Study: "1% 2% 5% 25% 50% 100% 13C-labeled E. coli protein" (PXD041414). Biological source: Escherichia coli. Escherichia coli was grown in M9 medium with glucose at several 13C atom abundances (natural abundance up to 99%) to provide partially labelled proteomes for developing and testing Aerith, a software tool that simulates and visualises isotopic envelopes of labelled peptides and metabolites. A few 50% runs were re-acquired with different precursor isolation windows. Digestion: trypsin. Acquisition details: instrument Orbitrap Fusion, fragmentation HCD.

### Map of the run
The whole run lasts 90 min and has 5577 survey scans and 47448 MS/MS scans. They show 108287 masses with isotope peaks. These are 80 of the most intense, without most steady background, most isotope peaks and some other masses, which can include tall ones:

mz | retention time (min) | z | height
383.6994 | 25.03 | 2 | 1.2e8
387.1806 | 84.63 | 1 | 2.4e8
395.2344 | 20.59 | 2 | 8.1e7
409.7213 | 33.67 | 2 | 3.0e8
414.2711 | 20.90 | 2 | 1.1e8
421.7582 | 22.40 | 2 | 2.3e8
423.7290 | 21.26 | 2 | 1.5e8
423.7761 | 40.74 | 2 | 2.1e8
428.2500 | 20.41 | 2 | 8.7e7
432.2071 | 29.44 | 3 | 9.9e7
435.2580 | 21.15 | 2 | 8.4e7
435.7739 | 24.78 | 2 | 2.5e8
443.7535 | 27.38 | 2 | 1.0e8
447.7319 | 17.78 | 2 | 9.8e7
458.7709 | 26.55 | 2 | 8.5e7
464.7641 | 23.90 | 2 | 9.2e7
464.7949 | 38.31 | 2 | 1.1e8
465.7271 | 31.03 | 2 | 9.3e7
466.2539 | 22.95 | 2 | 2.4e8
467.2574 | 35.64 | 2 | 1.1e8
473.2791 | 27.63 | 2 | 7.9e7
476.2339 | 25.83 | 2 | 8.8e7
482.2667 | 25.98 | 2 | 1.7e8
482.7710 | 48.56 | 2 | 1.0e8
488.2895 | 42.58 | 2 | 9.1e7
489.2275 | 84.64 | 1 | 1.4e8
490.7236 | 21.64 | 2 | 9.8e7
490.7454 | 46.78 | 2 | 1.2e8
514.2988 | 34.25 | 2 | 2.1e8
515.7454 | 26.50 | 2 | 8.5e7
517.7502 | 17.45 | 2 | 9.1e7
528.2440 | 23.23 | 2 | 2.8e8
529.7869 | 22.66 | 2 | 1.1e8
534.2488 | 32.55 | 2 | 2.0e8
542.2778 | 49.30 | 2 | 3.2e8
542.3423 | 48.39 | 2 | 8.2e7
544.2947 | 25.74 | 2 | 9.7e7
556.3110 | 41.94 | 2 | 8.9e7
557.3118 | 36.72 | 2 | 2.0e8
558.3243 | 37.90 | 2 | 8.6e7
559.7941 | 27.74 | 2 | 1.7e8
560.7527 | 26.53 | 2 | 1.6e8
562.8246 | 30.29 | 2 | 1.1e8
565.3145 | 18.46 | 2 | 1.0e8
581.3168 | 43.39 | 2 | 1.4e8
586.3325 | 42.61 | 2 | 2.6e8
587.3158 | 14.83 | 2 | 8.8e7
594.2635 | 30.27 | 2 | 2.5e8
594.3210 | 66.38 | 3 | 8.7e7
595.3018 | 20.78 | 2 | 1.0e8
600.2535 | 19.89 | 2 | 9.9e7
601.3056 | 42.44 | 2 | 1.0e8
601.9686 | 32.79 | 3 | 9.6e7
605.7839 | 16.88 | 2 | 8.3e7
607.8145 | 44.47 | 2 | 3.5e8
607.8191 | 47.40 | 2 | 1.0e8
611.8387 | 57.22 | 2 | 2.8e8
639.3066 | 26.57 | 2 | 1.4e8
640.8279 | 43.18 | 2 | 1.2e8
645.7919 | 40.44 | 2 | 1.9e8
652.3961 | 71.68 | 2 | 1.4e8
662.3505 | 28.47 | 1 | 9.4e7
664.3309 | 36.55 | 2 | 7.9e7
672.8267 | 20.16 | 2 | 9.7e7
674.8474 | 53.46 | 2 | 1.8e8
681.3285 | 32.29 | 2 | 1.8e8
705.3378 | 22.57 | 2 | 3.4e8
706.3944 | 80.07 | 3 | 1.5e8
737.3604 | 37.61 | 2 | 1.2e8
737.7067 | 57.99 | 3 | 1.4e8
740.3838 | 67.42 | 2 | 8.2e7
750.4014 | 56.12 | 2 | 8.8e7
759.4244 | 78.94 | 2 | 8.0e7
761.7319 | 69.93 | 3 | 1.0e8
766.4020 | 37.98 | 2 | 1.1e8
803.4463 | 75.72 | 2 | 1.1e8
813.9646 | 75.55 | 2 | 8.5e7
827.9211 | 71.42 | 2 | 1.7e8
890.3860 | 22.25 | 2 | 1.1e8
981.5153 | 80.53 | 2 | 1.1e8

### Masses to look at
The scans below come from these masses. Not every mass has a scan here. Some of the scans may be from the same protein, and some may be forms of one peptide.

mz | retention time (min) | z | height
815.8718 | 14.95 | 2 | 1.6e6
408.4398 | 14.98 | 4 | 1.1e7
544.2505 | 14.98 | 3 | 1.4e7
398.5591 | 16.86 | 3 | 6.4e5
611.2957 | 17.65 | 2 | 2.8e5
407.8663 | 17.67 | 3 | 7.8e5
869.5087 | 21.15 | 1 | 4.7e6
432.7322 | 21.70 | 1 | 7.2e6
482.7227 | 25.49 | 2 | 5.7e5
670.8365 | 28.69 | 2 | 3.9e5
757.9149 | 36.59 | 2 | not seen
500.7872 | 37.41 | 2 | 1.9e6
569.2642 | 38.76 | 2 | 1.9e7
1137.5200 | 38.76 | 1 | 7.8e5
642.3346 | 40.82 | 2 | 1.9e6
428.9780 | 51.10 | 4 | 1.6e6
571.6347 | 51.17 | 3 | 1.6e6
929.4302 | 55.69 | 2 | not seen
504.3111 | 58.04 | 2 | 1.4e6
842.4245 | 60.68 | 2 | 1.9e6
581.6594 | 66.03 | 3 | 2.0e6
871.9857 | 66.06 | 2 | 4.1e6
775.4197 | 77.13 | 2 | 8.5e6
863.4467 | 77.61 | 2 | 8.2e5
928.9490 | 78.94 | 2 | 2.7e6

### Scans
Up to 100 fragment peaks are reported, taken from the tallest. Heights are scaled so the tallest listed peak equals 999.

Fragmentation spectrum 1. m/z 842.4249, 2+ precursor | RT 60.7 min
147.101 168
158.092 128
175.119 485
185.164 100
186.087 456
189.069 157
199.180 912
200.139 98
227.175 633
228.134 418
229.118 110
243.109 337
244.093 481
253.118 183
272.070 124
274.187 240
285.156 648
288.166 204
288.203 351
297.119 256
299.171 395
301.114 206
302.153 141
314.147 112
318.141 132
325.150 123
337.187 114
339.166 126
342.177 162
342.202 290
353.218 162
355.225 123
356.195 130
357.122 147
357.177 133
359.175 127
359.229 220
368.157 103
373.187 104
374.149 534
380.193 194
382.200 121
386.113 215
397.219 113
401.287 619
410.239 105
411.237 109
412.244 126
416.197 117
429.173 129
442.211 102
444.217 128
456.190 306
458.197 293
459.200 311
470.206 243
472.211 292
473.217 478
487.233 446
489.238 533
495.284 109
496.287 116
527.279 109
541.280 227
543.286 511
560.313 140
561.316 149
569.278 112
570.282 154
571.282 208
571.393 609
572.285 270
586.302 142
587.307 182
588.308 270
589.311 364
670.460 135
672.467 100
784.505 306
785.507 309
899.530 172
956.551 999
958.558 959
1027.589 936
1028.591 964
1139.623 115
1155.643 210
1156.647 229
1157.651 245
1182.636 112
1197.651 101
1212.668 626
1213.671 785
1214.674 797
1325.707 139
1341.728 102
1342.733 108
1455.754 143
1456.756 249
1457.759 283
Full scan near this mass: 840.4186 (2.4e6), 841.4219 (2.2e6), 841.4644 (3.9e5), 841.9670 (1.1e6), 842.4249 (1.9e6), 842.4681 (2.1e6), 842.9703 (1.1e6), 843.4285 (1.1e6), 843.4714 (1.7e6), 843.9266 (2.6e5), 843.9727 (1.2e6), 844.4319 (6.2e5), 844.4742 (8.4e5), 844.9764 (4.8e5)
Proposed sequence: unassigned
A peptide near this m/z would explain some peaks: LLDQGQAGDNVGILLR [z=2] - y(1) 175.12, b(2) 227.18, y(2) 288.20, b(3) 342.20, y(3) 401.29, b(5) 527.28, y(5) 571.39, y(6) 670.46, y(7) 784.51, y(8) 899.53, y(9) 956.55, y(10) 1027.59, y(11) 1155.64, y(12) 1212.67, y(14) 1455.75

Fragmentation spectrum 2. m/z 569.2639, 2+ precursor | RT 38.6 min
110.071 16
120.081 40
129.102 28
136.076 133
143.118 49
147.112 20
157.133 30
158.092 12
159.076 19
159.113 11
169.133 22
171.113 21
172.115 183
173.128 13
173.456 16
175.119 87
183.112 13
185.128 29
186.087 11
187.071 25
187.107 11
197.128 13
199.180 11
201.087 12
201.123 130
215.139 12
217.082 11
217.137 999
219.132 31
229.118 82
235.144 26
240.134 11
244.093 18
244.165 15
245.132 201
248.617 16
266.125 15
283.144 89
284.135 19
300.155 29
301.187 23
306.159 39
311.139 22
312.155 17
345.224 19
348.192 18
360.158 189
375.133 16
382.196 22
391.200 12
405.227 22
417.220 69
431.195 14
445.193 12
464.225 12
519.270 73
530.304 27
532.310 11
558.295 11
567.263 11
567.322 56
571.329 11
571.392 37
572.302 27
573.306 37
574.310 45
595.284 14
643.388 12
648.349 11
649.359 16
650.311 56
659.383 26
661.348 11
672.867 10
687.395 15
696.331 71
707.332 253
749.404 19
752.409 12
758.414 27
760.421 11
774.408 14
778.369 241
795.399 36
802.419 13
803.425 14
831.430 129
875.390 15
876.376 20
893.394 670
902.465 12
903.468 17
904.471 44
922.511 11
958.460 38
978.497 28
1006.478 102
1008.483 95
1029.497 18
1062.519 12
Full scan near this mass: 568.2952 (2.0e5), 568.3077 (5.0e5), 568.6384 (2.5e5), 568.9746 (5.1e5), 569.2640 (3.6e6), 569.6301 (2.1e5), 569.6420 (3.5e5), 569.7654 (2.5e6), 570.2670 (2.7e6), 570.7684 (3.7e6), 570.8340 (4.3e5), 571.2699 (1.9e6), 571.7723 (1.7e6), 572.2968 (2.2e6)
Proposed sequence: MLDAGMNVMR
Estimated confidence: almost certain, 99%
Source protein: Pyruvate kinase I (pykF, P0AD62)
Peak assignments:
175.12 → y(1) +R
306.16 → y(2) +M
405.23 → y(3) +V
519.27 → y(4) +N
650.31 → y(5) +M
707.33 → y(6) +G
778.37 → y(7) +A
893.39 → y(8) +D
1006.48 → y(9) +L
245.13 → b(2) +ML
360.16 → b(3) +D
431.20 → b(4) +A
158.09 → y(1)-NH3
875.39 → y(8)-H2O
876.38 → y(8)-NH3
217.14 → a(2)
159.08 → DA-CO internal
187.07 → DA internal
201.12 → LD-CO internal
229.12 → LD internal
244.09 → DAG internal
300.16 → LDA internal
375.13 → DAGM internal

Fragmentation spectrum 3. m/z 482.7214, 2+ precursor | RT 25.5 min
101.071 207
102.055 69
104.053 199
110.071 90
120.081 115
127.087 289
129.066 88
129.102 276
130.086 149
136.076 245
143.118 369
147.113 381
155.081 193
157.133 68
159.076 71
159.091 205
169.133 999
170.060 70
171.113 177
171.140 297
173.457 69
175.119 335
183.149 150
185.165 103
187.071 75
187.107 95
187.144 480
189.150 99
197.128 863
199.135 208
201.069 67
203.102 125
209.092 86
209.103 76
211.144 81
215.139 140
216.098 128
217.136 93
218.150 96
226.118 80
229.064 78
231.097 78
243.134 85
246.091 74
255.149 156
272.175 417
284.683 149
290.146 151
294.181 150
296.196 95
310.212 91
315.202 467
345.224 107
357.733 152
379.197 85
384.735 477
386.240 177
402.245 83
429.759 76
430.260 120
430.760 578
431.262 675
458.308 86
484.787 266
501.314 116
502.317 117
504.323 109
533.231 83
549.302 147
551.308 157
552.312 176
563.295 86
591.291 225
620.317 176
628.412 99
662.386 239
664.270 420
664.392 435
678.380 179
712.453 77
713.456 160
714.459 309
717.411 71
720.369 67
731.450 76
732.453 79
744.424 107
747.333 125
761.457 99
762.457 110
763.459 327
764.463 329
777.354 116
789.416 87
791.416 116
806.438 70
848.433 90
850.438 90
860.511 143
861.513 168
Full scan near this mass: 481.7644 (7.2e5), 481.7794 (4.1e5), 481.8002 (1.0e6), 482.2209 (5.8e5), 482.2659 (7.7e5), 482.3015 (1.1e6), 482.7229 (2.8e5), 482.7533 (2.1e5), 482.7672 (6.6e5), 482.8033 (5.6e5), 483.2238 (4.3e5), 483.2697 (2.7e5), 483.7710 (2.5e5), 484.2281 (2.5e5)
Proposed sequence: WIMQDDR as its M+1 isotope
Estimated confidence: highly likely, 85%
Source protein: Probable endonuclease 4 (nfo, P0A6C2)
Peak assignments:
175.12 → y(1) +R
290.15 → y(2) +D
533.23 → y(4) +QD
664.27 → y(5) +M
777.35 → y(6) +I
272.18 → a(2)
101.07 → imm Q
104.05 → imm M
159.09 → imm W

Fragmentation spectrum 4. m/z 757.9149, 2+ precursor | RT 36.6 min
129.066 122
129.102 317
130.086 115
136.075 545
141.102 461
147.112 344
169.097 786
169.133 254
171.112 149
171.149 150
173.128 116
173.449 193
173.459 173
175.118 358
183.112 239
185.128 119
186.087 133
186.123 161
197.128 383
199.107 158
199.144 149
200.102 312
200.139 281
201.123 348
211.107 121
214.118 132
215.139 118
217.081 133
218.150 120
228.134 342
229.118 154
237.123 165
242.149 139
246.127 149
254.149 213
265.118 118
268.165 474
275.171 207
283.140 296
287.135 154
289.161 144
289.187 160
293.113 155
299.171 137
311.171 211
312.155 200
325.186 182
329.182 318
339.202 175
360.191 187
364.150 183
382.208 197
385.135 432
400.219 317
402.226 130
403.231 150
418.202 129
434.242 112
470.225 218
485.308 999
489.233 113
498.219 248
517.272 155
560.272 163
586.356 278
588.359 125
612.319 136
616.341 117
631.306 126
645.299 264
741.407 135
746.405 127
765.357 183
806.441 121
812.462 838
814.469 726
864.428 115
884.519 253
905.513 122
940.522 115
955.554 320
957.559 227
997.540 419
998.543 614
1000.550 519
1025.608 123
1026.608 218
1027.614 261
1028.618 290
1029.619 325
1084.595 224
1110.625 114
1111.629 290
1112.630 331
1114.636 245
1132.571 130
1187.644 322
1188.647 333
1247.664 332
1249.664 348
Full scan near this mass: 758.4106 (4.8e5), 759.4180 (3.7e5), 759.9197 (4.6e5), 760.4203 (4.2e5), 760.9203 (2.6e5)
Proposed sequence: APVYEAAQVTPLQK
Estimated confidence: almost certain, 99%
Source protein: L-threonine dehydratase biosynthetic IlvA (ilvA, P04968)
Peak assignments:
147.11 → y(1) +K
275.17 → y(2) +Q
485.31 → y(4) +PL
586.36 → y(5) +T
884.52 → y(8) +AQV
955.55 → y(9) +A
1084.60 → y(10) +E
1247.66 → y(11) +Y
169.10 → b(2) +AP
268.17 → b(3) +V
560.27 → b(5) +YE
631.31 → b(6) +A
129.10 → y(1)-H2O
130.09 → y(1)-NH3
141.10 → a(2)
299.17 → AQV internal
311.17 → QVT-H2O internal
329.18 → QVT internal
339.20 → PLQ internal
360.19 → PVY internal
364.15 → YEA internal
400.22 → AQVT internal
489.23 → PVYE internal
136.08 → imm Y

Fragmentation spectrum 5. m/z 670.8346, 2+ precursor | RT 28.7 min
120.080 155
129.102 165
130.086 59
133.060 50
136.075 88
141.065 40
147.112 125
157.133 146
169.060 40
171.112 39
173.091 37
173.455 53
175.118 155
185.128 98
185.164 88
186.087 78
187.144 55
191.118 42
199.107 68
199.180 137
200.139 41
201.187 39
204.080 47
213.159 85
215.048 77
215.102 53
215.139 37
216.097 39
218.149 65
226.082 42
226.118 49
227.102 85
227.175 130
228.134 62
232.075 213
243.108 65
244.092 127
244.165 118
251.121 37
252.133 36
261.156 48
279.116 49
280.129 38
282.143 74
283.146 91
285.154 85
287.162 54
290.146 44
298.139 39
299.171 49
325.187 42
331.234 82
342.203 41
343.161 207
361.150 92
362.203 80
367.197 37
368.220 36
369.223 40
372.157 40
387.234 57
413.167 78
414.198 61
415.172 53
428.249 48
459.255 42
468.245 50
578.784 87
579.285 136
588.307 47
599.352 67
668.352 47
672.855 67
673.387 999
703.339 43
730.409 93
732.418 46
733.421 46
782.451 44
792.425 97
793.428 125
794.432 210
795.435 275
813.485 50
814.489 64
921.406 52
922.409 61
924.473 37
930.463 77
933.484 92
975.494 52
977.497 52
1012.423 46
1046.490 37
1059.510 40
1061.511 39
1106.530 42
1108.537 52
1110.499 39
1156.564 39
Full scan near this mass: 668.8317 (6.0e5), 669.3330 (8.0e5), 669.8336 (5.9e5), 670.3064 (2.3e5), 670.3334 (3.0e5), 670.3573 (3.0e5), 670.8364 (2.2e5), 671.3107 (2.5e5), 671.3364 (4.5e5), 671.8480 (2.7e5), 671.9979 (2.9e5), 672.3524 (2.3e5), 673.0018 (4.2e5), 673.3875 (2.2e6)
Proposed sequence: ANGYSELEISQK as its M+2 isotope
Estimated confidence: about even, 60%
Source protein: Carboxy-S-adenosyl-L-methionine synthase (cmoA, Q8XCH6), if the peptide is right
Peak assignments:
147.11 → y(1) +K
362.20 → y(3) +SQ
933.48 → y(8)
186.09 → b(2) +AN
243.11 → b(3) +G
129.10 → y(1)-H2O
130.09 → y(1)-NH3
169.06 → b(2)-NH3
226.08 → b(3)-NH3
136.08 → imm Y

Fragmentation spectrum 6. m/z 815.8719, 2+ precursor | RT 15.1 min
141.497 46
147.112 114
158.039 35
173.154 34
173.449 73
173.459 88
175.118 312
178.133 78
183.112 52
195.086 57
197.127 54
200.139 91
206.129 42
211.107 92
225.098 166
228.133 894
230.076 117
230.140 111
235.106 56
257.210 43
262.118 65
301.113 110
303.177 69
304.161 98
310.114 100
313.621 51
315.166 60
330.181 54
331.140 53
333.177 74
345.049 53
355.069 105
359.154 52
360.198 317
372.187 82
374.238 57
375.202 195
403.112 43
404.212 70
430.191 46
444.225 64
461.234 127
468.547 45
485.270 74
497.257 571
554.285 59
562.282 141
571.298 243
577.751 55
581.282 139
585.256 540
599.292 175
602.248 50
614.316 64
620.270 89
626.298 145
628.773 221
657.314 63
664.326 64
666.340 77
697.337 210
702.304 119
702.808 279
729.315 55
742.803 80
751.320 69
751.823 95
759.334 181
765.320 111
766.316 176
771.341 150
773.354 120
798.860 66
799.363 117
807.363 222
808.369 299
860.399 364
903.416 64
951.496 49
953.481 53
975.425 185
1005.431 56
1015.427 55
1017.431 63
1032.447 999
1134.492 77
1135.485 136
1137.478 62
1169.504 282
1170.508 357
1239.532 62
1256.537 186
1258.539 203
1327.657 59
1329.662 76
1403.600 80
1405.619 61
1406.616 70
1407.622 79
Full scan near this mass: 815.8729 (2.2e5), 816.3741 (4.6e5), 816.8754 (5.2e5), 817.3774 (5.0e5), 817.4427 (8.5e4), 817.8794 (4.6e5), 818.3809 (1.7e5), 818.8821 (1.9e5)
Proposed sequence: LNFSHGDYAEHGQR
Estimated confidence: almost certain, 99%
Source protein: Pyruvate kinase I (pykF, P0AD62)
Peak assignments:
175.12 → y(1) +R
303.18 → y(2) +Q
360.20 → y(3) +G
497.26 → y(4) +H
626.30 → y(5) +E
697.34 → y(6) +A
860.40 → y(7) +Y
975.43 → y(8) +D
1032.45 → y(9) +G
1169.50 → y(10) +H
585.26 → y(10)++
1256.54 → y(11) +S
628.77 → y(11)++
1403.60 → y(12) +F
702.30 → y(12)++
759.33 → y(13)++ +N
228.13 → b(2) +LN
375.20 → b(3) +F
599.29 → b(5) +SH
771.34 → b(7) +GD
1005.43 → b(9) +YA
1134.49 → b(10) +E
1015.43 → y(9)-NH3
211.11 → b(2)-NH3
444.23 → b(4)-H2O
581.28 → b(5)-H2O
200.14 → a(2)
571.30 → a(5)
807.36 → p-NH3++
195.09 → HG internal
225.10 → SH internal
235.11 → FS internal
262.12 → NF internal
310.11 → HGD internal
1170.51 → y(10) M+1

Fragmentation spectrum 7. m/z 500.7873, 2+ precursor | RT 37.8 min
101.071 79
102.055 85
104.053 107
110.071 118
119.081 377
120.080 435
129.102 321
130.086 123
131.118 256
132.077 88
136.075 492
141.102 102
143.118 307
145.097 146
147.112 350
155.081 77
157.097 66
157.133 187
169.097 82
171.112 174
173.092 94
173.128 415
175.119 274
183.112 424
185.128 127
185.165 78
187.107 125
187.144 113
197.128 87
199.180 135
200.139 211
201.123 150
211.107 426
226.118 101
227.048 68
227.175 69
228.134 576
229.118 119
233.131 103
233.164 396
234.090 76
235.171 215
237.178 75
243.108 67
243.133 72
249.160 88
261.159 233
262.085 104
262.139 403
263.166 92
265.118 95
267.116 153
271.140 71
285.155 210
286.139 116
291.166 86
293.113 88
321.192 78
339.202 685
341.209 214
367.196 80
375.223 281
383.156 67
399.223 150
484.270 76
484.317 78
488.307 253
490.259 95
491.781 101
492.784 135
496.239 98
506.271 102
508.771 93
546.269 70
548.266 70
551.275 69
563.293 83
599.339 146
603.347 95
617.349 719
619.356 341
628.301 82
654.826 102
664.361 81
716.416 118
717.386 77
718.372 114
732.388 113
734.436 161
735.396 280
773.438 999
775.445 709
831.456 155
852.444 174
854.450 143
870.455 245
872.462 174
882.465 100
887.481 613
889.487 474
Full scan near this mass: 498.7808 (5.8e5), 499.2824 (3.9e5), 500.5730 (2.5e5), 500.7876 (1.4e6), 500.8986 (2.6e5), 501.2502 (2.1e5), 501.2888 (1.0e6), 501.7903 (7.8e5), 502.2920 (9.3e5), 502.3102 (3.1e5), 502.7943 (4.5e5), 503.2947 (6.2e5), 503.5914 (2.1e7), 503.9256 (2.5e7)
Proposed sequence: LNGVELLDK
Estimated confidence: almost certain, 99%
Source protein: LPS-assembly lipoprotein LptE (lptE, P0ADC1)
Peak assignments:
147.11 → y(1) +K
262.14 → y(2) +D
375.22 → y(3) +L
488.31 → y(4) +L
617.35 → y(5) +E
716.42 → y(6) +V
773.44 → y(7) +G
887.48 → y(8) +N
228.13 → b(2) +LN
285.16 → b(3) +G
129.10 → y(1)-H2O
130.09 → y(1)-NH3
599.34 → y(5)-H2O
870.46 → y(8)-NH3
211.11 → b(2)-NH3
367.20 → b(4)-NH3
496.24 → b(5)-NH3
200.14 → a(2)
491.78 → p-H2O++
271.14 → NGV internal
286.14 → GVE internal
399.22 → GVEL internal
102.06 → imm E

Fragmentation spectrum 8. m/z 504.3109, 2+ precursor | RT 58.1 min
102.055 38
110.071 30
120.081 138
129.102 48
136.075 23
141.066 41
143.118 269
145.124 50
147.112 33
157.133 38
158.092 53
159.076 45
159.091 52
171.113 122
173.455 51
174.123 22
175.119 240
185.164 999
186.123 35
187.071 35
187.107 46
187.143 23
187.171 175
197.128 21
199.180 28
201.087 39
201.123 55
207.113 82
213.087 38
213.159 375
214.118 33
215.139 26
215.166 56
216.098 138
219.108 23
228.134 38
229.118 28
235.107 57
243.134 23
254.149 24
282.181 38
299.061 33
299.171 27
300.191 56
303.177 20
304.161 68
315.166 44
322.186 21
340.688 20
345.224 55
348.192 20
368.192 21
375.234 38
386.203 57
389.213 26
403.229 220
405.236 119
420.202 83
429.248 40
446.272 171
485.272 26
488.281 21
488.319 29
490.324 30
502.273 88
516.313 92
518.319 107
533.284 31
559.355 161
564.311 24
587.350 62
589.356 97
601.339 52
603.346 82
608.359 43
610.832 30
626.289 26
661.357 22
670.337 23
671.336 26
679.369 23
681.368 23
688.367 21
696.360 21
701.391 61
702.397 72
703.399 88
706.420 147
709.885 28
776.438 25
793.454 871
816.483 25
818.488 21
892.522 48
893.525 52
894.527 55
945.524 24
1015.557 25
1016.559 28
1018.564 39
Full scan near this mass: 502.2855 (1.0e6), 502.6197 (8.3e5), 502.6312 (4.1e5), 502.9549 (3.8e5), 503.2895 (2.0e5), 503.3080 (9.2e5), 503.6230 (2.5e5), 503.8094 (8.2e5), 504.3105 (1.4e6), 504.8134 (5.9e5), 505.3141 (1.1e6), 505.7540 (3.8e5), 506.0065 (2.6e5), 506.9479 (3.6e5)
Proposed sequence: unidentified
A peptide near this m/z would explain some peaks: LVSFITGLR [z=2] - y(1) 175.12, b(2) 213.16, b(3) 300.19, y(3) 345.22, y(4) 446.27, y(5) 559.36, y(6) 706.42, y(7) 793.45, y(8) 892.52

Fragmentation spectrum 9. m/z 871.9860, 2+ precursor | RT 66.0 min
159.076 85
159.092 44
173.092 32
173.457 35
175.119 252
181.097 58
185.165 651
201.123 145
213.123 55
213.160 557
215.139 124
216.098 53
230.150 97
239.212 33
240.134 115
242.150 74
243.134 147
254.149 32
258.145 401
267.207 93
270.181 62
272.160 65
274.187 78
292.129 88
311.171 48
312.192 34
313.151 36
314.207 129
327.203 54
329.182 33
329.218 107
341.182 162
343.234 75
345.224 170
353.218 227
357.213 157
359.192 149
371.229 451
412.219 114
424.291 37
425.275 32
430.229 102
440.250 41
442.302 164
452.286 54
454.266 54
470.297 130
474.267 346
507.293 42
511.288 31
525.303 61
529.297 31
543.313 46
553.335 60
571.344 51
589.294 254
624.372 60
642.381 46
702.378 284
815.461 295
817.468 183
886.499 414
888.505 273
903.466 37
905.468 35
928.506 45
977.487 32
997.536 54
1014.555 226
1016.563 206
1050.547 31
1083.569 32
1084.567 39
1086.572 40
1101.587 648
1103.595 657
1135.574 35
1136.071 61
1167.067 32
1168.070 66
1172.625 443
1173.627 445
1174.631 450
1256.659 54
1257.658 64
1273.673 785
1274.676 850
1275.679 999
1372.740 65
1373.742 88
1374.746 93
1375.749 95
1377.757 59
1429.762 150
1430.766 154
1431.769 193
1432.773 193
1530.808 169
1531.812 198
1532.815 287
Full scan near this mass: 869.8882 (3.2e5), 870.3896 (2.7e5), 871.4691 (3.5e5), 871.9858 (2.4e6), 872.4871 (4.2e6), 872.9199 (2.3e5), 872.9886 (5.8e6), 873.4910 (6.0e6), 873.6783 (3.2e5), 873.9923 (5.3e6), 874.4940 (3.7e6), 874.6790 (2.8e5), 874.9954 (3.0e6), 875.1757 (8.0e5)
Proposed sequence: IVTGVTASQALLDEAVR
Estimated confidence: almost certain, 99%
Source protein: GTP cyclohydrolase 1 type 2 homolog (ybgI, P0AFP8)
Peak assignments:
175.12 → y(1) +R
274.19 → y(2) +V
345.22 → y(3) +A
474.27 → y(4) +E
589.29 → y(5) +D
702.38 → y(6) +L
815.46 → y(7) +L
886.50 → y(8) +A
1014.56 → y(9) +Q
1101.59 → y(10) +S
1172.63 → y(11) +A
1273.67 → y(12) +T
1372.74 → y(13) +V
1429.76 → y(14) +G
1530.81 → y(15) +T
213.16 → b(2) +IV
314.21 → b(3) +T
371.23 → b(4) +G
470.30 → b(5) +V
571.34 → b(6) +T
642.38 → b(7) +A
928.51 → b(10) +SQA
997.54 → y(9)-NH3
1083.57 → y(10)-H2O
1084.57 → y(10)-NH3
353.22 → b(4)-H2O
452.29 → b(5)-H2O
553.34 → b(6)-H2O
624.37 → b(7)-H2O
185.17 → a(2)
343.23 → a(4)
442.30 → a(5)
159.08 → TG internal
173.09 → TA internal
201.12 → VT internal
216.10 → SQ internal
240.13 → VTG-H2O internal
254.15 → VTA-H2O internal
258.15 → VTG internal
272.16 → VTA internal
329.18 → GVTA internal
357.21 → VTGV internal
359.19 → TGVT internal
1173.63 → y(11) M+1
1174.63 → y(11) M+2
1274.68 → y(12) M+1
1275.68 → y(12) M+2
1373.74 → y(13) M+1
1374.75 → y(13) M+2
1375.75 → y(13) M+3
1430.77 → y(14) M+1
1431.77 → y(14) M+2
1432.77 → y(14) M+3
1531.81 → y(15) M+1
1532.82 → y(15) M+2

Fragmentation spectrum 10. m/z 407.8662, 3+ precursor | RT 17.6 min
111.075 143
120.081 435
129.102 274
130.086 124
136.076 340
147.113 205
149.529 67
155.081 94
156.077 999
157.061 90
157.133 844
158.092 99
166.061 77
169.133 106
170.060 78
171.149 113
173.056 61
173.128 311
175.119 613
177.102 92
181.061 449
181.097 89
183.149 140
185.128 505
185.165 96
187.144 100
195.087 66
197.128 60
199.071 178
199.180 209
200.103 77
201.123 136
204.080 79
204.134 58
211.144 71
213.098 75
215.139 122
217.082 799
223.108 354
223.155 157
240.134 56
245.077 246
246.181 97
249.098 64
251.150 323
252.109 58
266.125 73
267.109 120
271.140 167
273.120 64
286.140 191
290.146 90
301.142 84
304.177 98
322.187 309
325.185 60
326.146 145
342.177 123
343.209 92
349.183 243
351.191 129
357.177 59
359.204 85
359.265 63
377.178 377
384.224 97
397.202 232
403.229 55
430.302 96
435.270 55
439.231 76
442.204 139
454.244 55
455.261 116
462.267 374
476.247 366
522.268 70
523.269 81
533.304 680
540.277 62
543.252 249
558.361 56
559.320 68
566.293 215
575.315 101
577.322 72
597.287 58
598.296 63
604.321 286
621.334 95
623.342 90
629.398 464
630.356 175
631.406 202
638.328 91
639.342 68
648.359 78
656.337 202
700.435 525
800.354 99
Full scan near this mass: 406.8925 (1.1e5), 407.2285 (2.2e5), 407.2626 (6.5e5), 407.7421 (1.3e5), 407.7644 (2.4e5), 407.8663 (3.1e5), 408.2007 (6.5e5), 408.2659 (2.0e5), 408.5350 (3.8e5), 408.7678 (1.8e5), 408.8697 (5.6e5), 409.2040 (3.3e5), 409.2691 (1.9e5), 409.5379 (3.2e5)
Proposed sequence: DEALHLTGTQH
Estimated confidence: almost certain, 99%
Source protein: Ribonucleoside-diphosphate reductase 1 subunit beta (nrdB, P69925)
Peak assignments:
156.08 → y(1) +H
442.20 → y(4) +GTQ
543.25 → y(5) +T
656.34 → y(6) +L
397.20 → y(7)++ +H
245.08 → b(2) +DE
266.13 → y(2)-H2O
267.11 → y(2)-NH3
638.33 → y(6)-H2O
217.08 → a(2)

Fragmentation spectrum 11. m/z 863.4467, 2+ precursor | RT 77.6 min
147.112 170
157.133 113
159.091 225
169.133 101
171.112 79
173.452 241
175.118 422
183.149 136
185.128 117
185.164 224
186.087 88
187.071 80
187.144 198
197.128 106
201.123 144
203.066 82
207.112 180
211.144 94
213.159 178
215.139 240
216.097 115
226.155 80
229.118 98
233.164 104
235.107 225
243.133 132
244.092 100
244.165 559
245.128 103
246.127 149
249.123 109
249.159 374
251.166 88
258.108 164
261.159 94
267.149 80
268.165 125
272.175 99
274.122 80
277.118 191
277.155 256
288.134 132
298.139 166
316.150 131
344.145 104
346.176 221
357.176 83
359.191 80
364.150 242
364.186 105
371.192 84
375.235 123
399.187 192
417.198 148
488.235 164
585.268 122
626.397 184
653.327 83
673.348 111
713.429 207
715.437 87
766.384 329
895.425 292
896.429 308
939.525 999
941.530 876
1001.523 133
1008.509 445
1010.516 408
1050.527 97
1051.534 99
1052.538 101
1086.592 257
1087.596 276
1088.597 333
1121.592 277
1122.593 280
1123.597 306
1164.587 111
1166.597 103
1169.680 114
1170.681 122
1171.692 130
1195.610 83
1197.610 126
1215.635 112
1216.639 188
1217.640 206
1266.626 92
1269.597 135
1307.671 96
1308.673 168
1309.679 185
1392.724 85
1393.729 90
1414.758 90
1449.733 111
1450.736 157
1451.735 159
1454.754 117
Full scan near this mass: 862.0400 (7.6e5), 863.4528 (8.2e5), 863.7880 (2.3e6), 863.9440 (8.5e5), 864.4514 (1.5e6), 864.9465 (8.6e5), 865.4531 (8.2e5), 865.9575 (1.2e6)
Proposed sequence: LYSFEFPESPGALLR
Estimated confidence: almost certain, 99%
Source protein: L-threonine dehydratase biosynthetic IlvA (ilvA, P04968)
Peak assignments:
175.12 → y(1) +R
626.40 → y(6)
713.43 → y(7) +S
939.53 → y(9) +PE
1086.59 → y(10) +F
1215.64 → y(11) +E
1449.73 → y(13) +SF
277.16 → b(2) +LY
364.19 → b(3) +S
673.35 → y(12)-NH3++
346.18 → b(3)-H2O
249.16 → a(2)
1087.60 → y(10) M+1
1088.60 → y(10) M+2
1450.74 → y(13) M+1
1451.74 → y(13) M+2

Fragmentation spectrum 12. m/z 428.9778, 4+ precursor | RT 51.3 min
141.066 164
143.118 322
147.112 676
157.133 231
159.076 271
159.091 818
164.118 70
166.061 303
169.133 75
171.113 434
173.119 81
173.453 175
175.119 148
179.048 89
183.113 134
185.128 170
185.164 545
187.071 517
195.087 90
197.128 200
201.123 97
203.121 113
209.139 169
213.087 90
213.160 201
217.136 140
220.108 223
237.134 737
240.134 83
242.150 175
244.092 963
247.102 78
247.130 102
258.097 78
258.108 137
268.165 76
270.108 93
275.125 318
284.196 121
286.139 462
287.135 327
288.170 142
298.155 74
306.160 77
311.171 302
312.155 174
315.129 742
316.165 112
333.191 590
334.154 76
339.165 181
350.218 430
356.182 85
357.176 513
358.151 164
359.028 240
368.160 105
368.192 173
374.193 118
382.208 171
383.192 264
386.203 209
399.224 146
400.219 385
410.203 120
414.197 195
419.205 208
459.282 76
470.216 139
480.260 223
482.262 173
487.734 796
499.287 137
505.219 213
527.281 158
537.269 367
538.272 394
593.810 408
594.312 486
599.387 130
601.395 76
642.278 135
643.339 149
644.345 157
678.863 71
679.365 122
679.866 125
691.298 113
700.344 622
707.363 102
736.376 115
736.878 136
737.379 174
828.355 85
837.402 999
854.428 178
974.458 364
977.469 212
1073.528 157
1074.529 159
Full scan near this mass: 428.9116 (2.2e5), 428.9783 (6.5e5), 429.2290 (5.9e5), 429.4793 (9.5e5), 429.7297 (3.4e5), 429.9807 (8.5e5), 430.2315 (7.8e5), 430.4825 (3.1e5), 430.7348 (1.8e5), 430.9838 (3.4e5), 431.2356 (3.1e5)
Proposed sequence: LGADAVIVHHGYFWK
Estimated confidence: almost certain, 99%
Source protein: GTP cyclohydrolase 1 type 2 homolog (ybgI, P0AFP8)
Peak assignments:
147.11 → y(1) +K
333.19 → y(2) +W
480.26 → y(3) +F
700.34 → y(5) +GY
837.40 → y(6) +H
419.21 → y(6)++
974.46 → y(7) +H
487.73 → y(7)++
1073.53 → y(8) +V
537.27 → y(8)++
593.81 → y(9)++ +I
643.34 → y(10)++ +V
678.86 → y(11)++ +A
736.38 → y(12)++ +D
171.11 → b(2) +LG
242.15 → b(3) +A
357.18 → b(4) +D
527.28 → b(6) +AV
316.17 → y(2)-NH3
339.17 → b(4)-H2O
410.20 → b(5)-H2O
143.12 → a(2)
499.29 → a(6)
244.09 → GAD internal
258.11 → ADA internal
284.20 → AVI internal
286.14 → DAV internal
315.13 → GADA internal
350.22 → IVH internal
358.15 → HGY internal
368.16 → GYF internal
374.19 → VHH internal
399.22 → DAVI internal
505.22 → HGYF internal
159.09 → imm W
594.31 → y(9)++ M+1
736.88 → y(12)++ M+1
737.38 → y(12)++ M+2
1074.53 → y(8) M+1

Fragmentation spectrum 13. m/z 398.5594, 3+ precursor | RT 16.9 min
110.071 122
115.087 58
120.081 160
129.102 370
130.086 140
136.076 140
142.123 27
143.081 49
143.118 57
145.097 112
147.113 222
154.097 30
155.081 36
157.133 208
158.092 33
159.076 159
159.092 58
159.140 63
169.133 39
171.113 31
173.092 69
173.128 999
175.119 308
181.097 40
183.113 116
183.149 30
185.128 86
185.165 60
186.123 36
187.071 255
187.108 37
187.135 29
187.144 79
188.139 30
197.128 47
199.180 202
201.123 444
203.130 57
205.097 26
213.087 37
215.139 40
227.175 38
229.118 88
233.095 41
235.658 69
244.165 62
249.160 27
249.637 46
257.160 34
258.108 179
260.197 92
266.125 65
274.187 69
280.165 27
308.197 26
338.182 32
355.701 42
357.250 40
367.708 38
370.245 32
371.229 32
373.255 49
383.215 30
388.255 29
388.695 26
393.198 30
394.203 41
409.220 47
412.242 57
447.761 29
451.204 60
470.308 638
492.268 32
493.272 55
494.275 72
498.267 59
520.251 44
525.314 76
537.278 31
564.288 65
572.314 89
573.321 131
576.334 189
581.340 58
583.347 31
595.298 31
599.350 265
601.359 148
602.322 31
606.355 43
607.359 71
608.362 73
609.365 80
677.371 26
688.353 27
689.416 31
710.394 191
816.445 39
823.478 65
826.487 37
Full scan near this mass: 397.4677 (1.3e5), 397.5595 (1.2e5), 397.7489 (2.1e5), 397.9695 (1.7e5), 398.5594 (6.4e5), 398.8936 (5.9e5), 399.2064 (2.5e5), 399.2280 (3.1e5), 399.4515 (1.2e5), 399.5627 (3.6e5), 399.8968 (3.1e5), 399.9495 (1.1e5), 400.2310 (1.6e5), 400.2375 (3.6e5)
Proposed sequence: LDAALGQHQIK
Estimated confidence: almost certain, 99%
Source protein: Ribonuclease HI (rnhA, P0A7Y6)
Peak assignments:
147.11 → y(1) +K
260.20 → y(2) +I
388.26 → y(3) +Q
525.31 → y(4) +H
710.39 → y(6) +GQ
355.70 → y(6)++
823.48 → y(7) +L
412.24 → y(7)++
447.76 → y(8)++ +A
229.12 → b(2) +LD
129.10 → y(1)-H2O
130.09 → y(1)-NH3
370.25 → y(3)-H2O
371.23 → y(3)-NH3
201.12 → a(2)
110.07 → imm H

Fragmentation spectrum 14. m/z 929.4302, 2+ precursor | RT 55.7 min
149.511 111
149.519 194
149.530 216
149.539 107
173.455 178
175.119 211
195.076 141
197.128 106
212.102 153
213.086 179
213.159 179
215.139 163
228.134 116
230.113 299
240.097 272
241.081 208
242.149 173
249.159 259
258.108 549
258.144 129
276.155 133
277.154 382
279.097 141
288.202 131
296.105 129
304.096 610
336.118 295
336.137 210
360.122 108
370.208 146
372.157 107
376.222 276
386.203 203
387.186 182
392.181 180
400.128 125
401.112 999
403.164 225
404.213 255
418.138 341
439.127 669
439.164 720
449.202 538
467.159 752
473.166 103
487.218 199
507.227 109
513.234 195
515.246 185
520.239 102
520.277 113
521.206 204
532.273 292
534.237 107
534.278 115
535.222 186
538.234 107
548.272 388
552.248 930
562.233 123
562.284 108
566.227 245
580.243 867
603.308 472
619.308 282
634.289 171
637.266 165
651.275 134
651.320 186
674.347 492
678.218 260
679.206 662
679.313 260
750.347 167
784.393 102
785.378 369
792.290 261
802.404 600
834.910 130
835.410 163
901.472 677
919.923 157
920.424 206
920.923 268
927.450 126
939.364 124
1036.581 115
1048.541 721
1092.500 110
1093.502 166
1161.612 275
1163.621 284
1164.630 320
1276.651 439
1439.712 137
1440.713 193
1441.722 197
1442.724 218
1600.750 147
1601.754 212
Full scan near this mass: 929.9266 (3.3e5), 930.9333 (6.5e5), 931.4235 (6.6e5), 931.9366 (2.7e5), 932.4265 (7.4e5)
Proposed sequence: QEC(cam)YDLFVQAAQQEK as its M+1 isotope
Estimated confidence: almost certain, 99%
Source protein: Ribonucleoside-diphosphate reductase 1 subunit beta (nrdB, P69925)
Peak assignments:
276.16 → y(2) +EK
404.21 → y(3) +Q
532.27 → y(4) +Q
603.31 → y(5) +A
674.35 → y(6) +A
802.40 → y(7) +Q
901.47 → y(8) +V
1048.54 → y(9) +F
1276.65 → y(11) +DL
1439.71 → y(12) +Y
258.11 → b(2) +QE
418.14 → b(3) +C(cam)
258.14 → y(2)-H2O
386.20 → y(3)-H2O
387.19 → y(3)-NH3
515.25 → y(4)-NH3
784.39 → y(7)-H2O
785.38 → y(7)-NH3
240.10 → b(2)-H2O
241.08 → b(2)-NH3
400.13 → b(3)-H2O
401.11 → b(3)-NH3
678.22 → b(5)-H2O
679.21 → b(5)-NH3
792.29 → b(6)-NH3
230.11 → a(2)
919.92 → p-H2O++
370.21 → VQAA internal
392.18 → YDL internal
439.13 → C(cam)YD internal
920.42 → p-H2O++ M+1
920.92 → p-H2O++ M+2
1440.71 → y(12) M+1
1441.72 → y(12) M+2
1442.72 → y(12) M+3

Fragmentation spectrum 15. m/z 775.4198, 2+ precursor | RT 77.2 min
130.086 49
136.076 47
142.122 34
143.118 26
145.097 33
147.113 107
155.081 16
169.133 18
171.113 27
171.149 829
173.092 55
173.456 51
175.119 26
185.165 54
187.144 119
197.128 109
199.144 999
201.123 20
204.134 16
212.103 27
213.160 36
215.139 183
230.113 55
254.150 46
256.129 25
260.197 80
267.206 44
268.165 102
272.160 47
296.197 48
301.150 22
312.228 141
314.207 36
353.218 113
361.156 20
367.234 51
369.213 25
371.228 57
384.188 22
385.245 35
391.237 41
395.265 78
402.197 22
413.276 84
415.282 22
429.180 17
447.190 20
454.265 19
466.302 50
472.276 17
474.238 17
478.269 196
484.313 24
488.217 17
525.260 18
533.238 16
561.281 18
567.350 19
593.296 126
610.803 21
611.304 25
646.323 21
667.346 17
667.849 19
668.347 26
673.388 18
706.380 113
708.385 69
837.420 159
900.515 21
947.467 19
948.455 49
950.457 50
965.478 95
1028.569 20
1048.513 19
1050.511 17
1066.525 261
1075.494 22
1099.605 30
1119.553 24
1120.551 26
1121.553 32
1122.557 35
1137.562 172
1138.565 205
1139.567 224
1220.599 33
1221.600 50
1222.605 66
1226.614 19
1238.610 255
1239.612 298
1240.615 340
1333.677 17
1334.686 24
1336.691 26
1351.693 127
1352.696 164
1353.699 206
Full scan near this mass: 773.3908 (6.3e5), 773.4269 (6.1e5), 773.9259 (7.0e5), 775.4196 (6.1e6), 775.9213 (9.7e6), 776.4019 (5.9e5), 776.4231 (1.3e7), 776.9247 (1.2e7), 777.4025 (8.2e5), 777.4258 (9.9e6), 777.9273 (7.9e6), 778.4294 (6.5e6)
Proposed sequence: VVITATQMLDSMIK
Estimated confidence: almost certain, 99%
Source protein: Pyruvate kinase I (pykF, P0AD62)
Peak assignments:
147.11 → y(1) +K
260.20 → y(2) +I
391.24 → y(3) +M
478.27 → y(4) +S
593.30 → y(5) +D
706.38 → y(6) +L
837.42 → y(7) +M
965.48 → y(8) +Q
1066.53 → y(9) +T
1137.56 → y(10) +A
1238.61 → y(11) +T
1351.69 → y(12) +I
199.14 → b(2) +VV
312.23 → b(3) +I
413.28 → b(4) +T
484.31 → b(5) +A
130.09 → y(1)-NH3
947.47 → y(8)-H2O
948.46 → y(8)-NH3
474.24 → y(8)-H2O++
1048.51 → y(9)-H2O
1119.55 → y(10)-H2O
1220.60 → y(11)-H2O
610.80 → y(11)-H2O++
1333.68 → y(12)-H2O
667.35 → y(12)-H2O++
395.27 → b(4)-H2O
466.30 → b(5)-H2O
567.35 → b(6)-H2O
171.15 → a(2)
145.10 → TA-CO internal
155.08 → TA-H2O internal
173.09 → TA internal
185.17 → VI-CO internal
187.14 → IT-CO internal
197.13 → IT-H2O internal
212.10 → TQ-H2O internal
213.16 → VI internal
215.14 → IT internal
230.11 → TQ internal
296.20 → VIT-H2O internal
301.15 → ATQ internal
314.21 → VIT internal
361.16 → TQM internal
385.25 → VITA internal
402.20 → TATQ internal
447.19 → MLDS internal
488.22 → QMLD internal
611.30 → y(11)-H2O++ M+1
667.85 → y(12)-H2O++ M+1
668.35 → y(12)-H2O++ M+2
1120.55 → y(10)-H2O M+1
1121.55 → y(10)-H2O M+2
1122.56 → y(10)-H2O M+3
1138.57 → y(10) M+1
1139.57 → y(10) M+2
1239.61 → y(11) M+1
1240.62 → y(11) M+2
1334.69 → y(12)-H2O M+1
1352.70 → y(12) M+1
1353.70 → y(12) M+2

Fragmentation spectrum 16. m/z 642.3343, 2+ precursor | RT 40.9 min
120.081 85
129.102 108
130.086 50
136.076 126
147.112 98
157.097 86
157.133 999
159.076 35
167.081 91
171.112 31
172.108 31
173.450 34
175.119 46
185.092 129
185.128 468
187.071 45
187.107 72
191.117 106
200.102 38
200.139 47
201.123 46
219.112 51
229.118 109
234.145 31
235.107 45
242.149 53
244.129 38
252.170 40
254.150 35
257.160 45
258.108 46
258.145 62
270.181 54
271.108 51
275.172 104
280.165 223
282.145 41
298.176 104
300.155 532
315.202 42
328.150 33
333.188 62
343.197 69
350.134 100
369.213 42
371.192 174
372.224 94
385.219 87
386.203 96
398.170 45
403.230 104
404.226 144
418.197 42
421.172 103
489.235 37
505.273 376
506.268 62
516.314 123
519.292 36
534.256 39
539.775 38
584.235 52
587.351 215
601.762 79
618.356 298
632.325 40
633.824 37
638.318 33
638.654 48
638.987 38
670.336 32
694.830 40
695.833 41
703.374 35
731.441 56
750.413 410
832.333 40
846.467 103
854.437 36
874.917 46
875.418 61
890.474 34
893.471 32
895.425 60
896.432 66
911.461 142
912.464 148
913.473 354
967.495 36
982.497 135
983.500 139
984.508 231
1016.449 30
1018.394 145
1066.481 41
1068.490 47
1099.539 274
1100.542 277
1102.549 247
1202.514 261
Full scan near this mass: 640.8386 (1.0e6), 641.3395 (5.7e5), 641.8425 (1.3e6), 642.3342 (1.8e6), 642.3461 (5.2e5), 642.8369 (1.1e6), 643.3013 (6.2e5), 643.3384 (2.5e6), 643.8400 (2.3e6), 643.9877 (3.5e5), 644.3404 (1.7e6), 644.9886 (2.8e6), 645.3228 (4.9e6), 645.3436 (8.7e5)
Proposed sequence: ALDAYYALQQK
Estimated confidence: almost certain, 99%
Source protein: Periplasmic chaperone PpiD (ppiD, P0ADY1)
Peak assignments:
147.11 → y(1) +K
275.17 → y(2) +Q
403.23 → y(3) +Q
516.31 → y(4) +L
587.35 → y(5) +A
750.41 → y(6) +Y
913.47 → y(7) +Y
984.51 → y(8) +A
1099.54 → y(9) +D
185.13 → b(2) +AL
300.16 → b(3) +D
371.19 → b(4) +A
534.26 → b(5) +Y
129.10 → y(1)-H2O
130.09 → y(1)-NH3
257.16 → y(2)-H2O
258.15 → y(2)-NH3
385.22 → y(3)-H2O
386.20 → y(3)-NH3
967.50 → y(8)-NH3
282.15 → b(3)-H2O
157.13 → a(2)
343.20 → a(4)
633.82 → p-NH3++
159.08 → DA-CO internal
187.07 → DA internal
201.12 → LD-CO internal
229.12 → LD internal
235.11 → AY internal
242.15 → LQ internal
350.13 → DAY internal
398.17 → AYY internal
136.08 → imm Y
1100.54 → y(9) M+1

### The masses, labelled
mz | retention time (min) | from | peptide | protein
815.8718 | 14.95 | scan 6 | LNFSHGDYAEHGQR | pykF
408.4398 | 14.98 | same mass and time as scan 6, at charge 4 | LNFSHGDYAEHGQR | pykF
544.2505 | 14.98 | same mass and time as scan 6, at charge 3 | LNFSHGDYAEHGQR | pykF
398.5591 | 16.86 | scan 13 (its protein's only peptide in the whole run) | LDAALGQHQIK | rnhA (rests on one peptide)
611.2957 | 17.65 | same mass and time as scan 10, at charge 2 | DEALHLTGTQH | nrdB
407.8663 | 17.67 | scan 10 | DEALHLTGTQH | nrdB
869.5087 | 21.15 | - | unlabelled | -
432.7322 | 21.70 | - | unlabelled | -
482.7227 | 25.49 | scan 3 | WIMQDDR as its M+1 isotope | nfo
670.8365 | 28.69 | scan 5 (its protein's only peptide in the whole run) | ANGYSELEISQK as its M+2 isotope (uncertain) | cmoA, if the peptide is right (rests on one peptide)
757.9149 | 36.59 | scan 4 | APVYEAAQVTPLQK | ilvA
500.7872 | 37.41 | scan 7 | LNGVELLDK | lptE
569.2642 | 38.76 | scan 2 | MLDAGMNVMR | pykF
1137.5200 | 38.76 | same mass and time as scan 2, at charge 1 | MLDAGMNVMR | pykF
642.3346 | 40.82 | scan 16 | ALDAYYALQQK | ppiD
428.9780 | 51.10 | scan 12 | LGADAVIVHHGYFWK | ybgI
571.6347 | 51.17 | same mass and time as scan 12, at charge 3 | LGADAVIVHHGYFWK | ybgI
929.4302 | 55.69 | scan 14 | QEC(cam)YDLFVQAAQQEK as its M+1 isotope | nrdB
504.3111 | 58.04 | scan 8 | unlabelled | -
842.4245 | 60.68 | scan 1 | unlabelled | -
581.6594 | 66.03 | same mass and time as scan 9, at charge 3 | IVTGVTASQALLDEAVR | ybgI
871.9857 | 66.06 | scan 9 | IVTGVTASQALLDEAVR | ybgI
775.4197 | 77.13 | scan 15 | VVITATQMLDSMIK | pykF
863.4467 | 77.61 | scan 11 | LYSFEFPESPGALLR | ilvA
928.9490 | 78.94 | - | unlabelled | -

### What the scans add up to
- Scans 2, 6 and 15: 3 peptides of Pyruvate kinase I (pykF, P0AD62). These scans cover residues 23-46 and 273-286 of its 470 residues.
- Scans 4 and 11: 2 peptides of L-threonine dehydratase biosynthetic IlvA (ilvA, P04968). These scans cover residues 23-36 and 435-449 of its 514 residues.
- Scans 9 and 12: 2 peptides of GTP cyclohydrolase 1 type 2 homolog (ybgI, P0AFP8). These scans cover residues 38-69 of its 247 residues.
- Scans 10 and 14: 2 peptides of Ribonucleoside-diphosphate reductase 1 subunit beta (nrdB, P69925). These scans cover residues 238-248 and 271-285 of its 376 residues.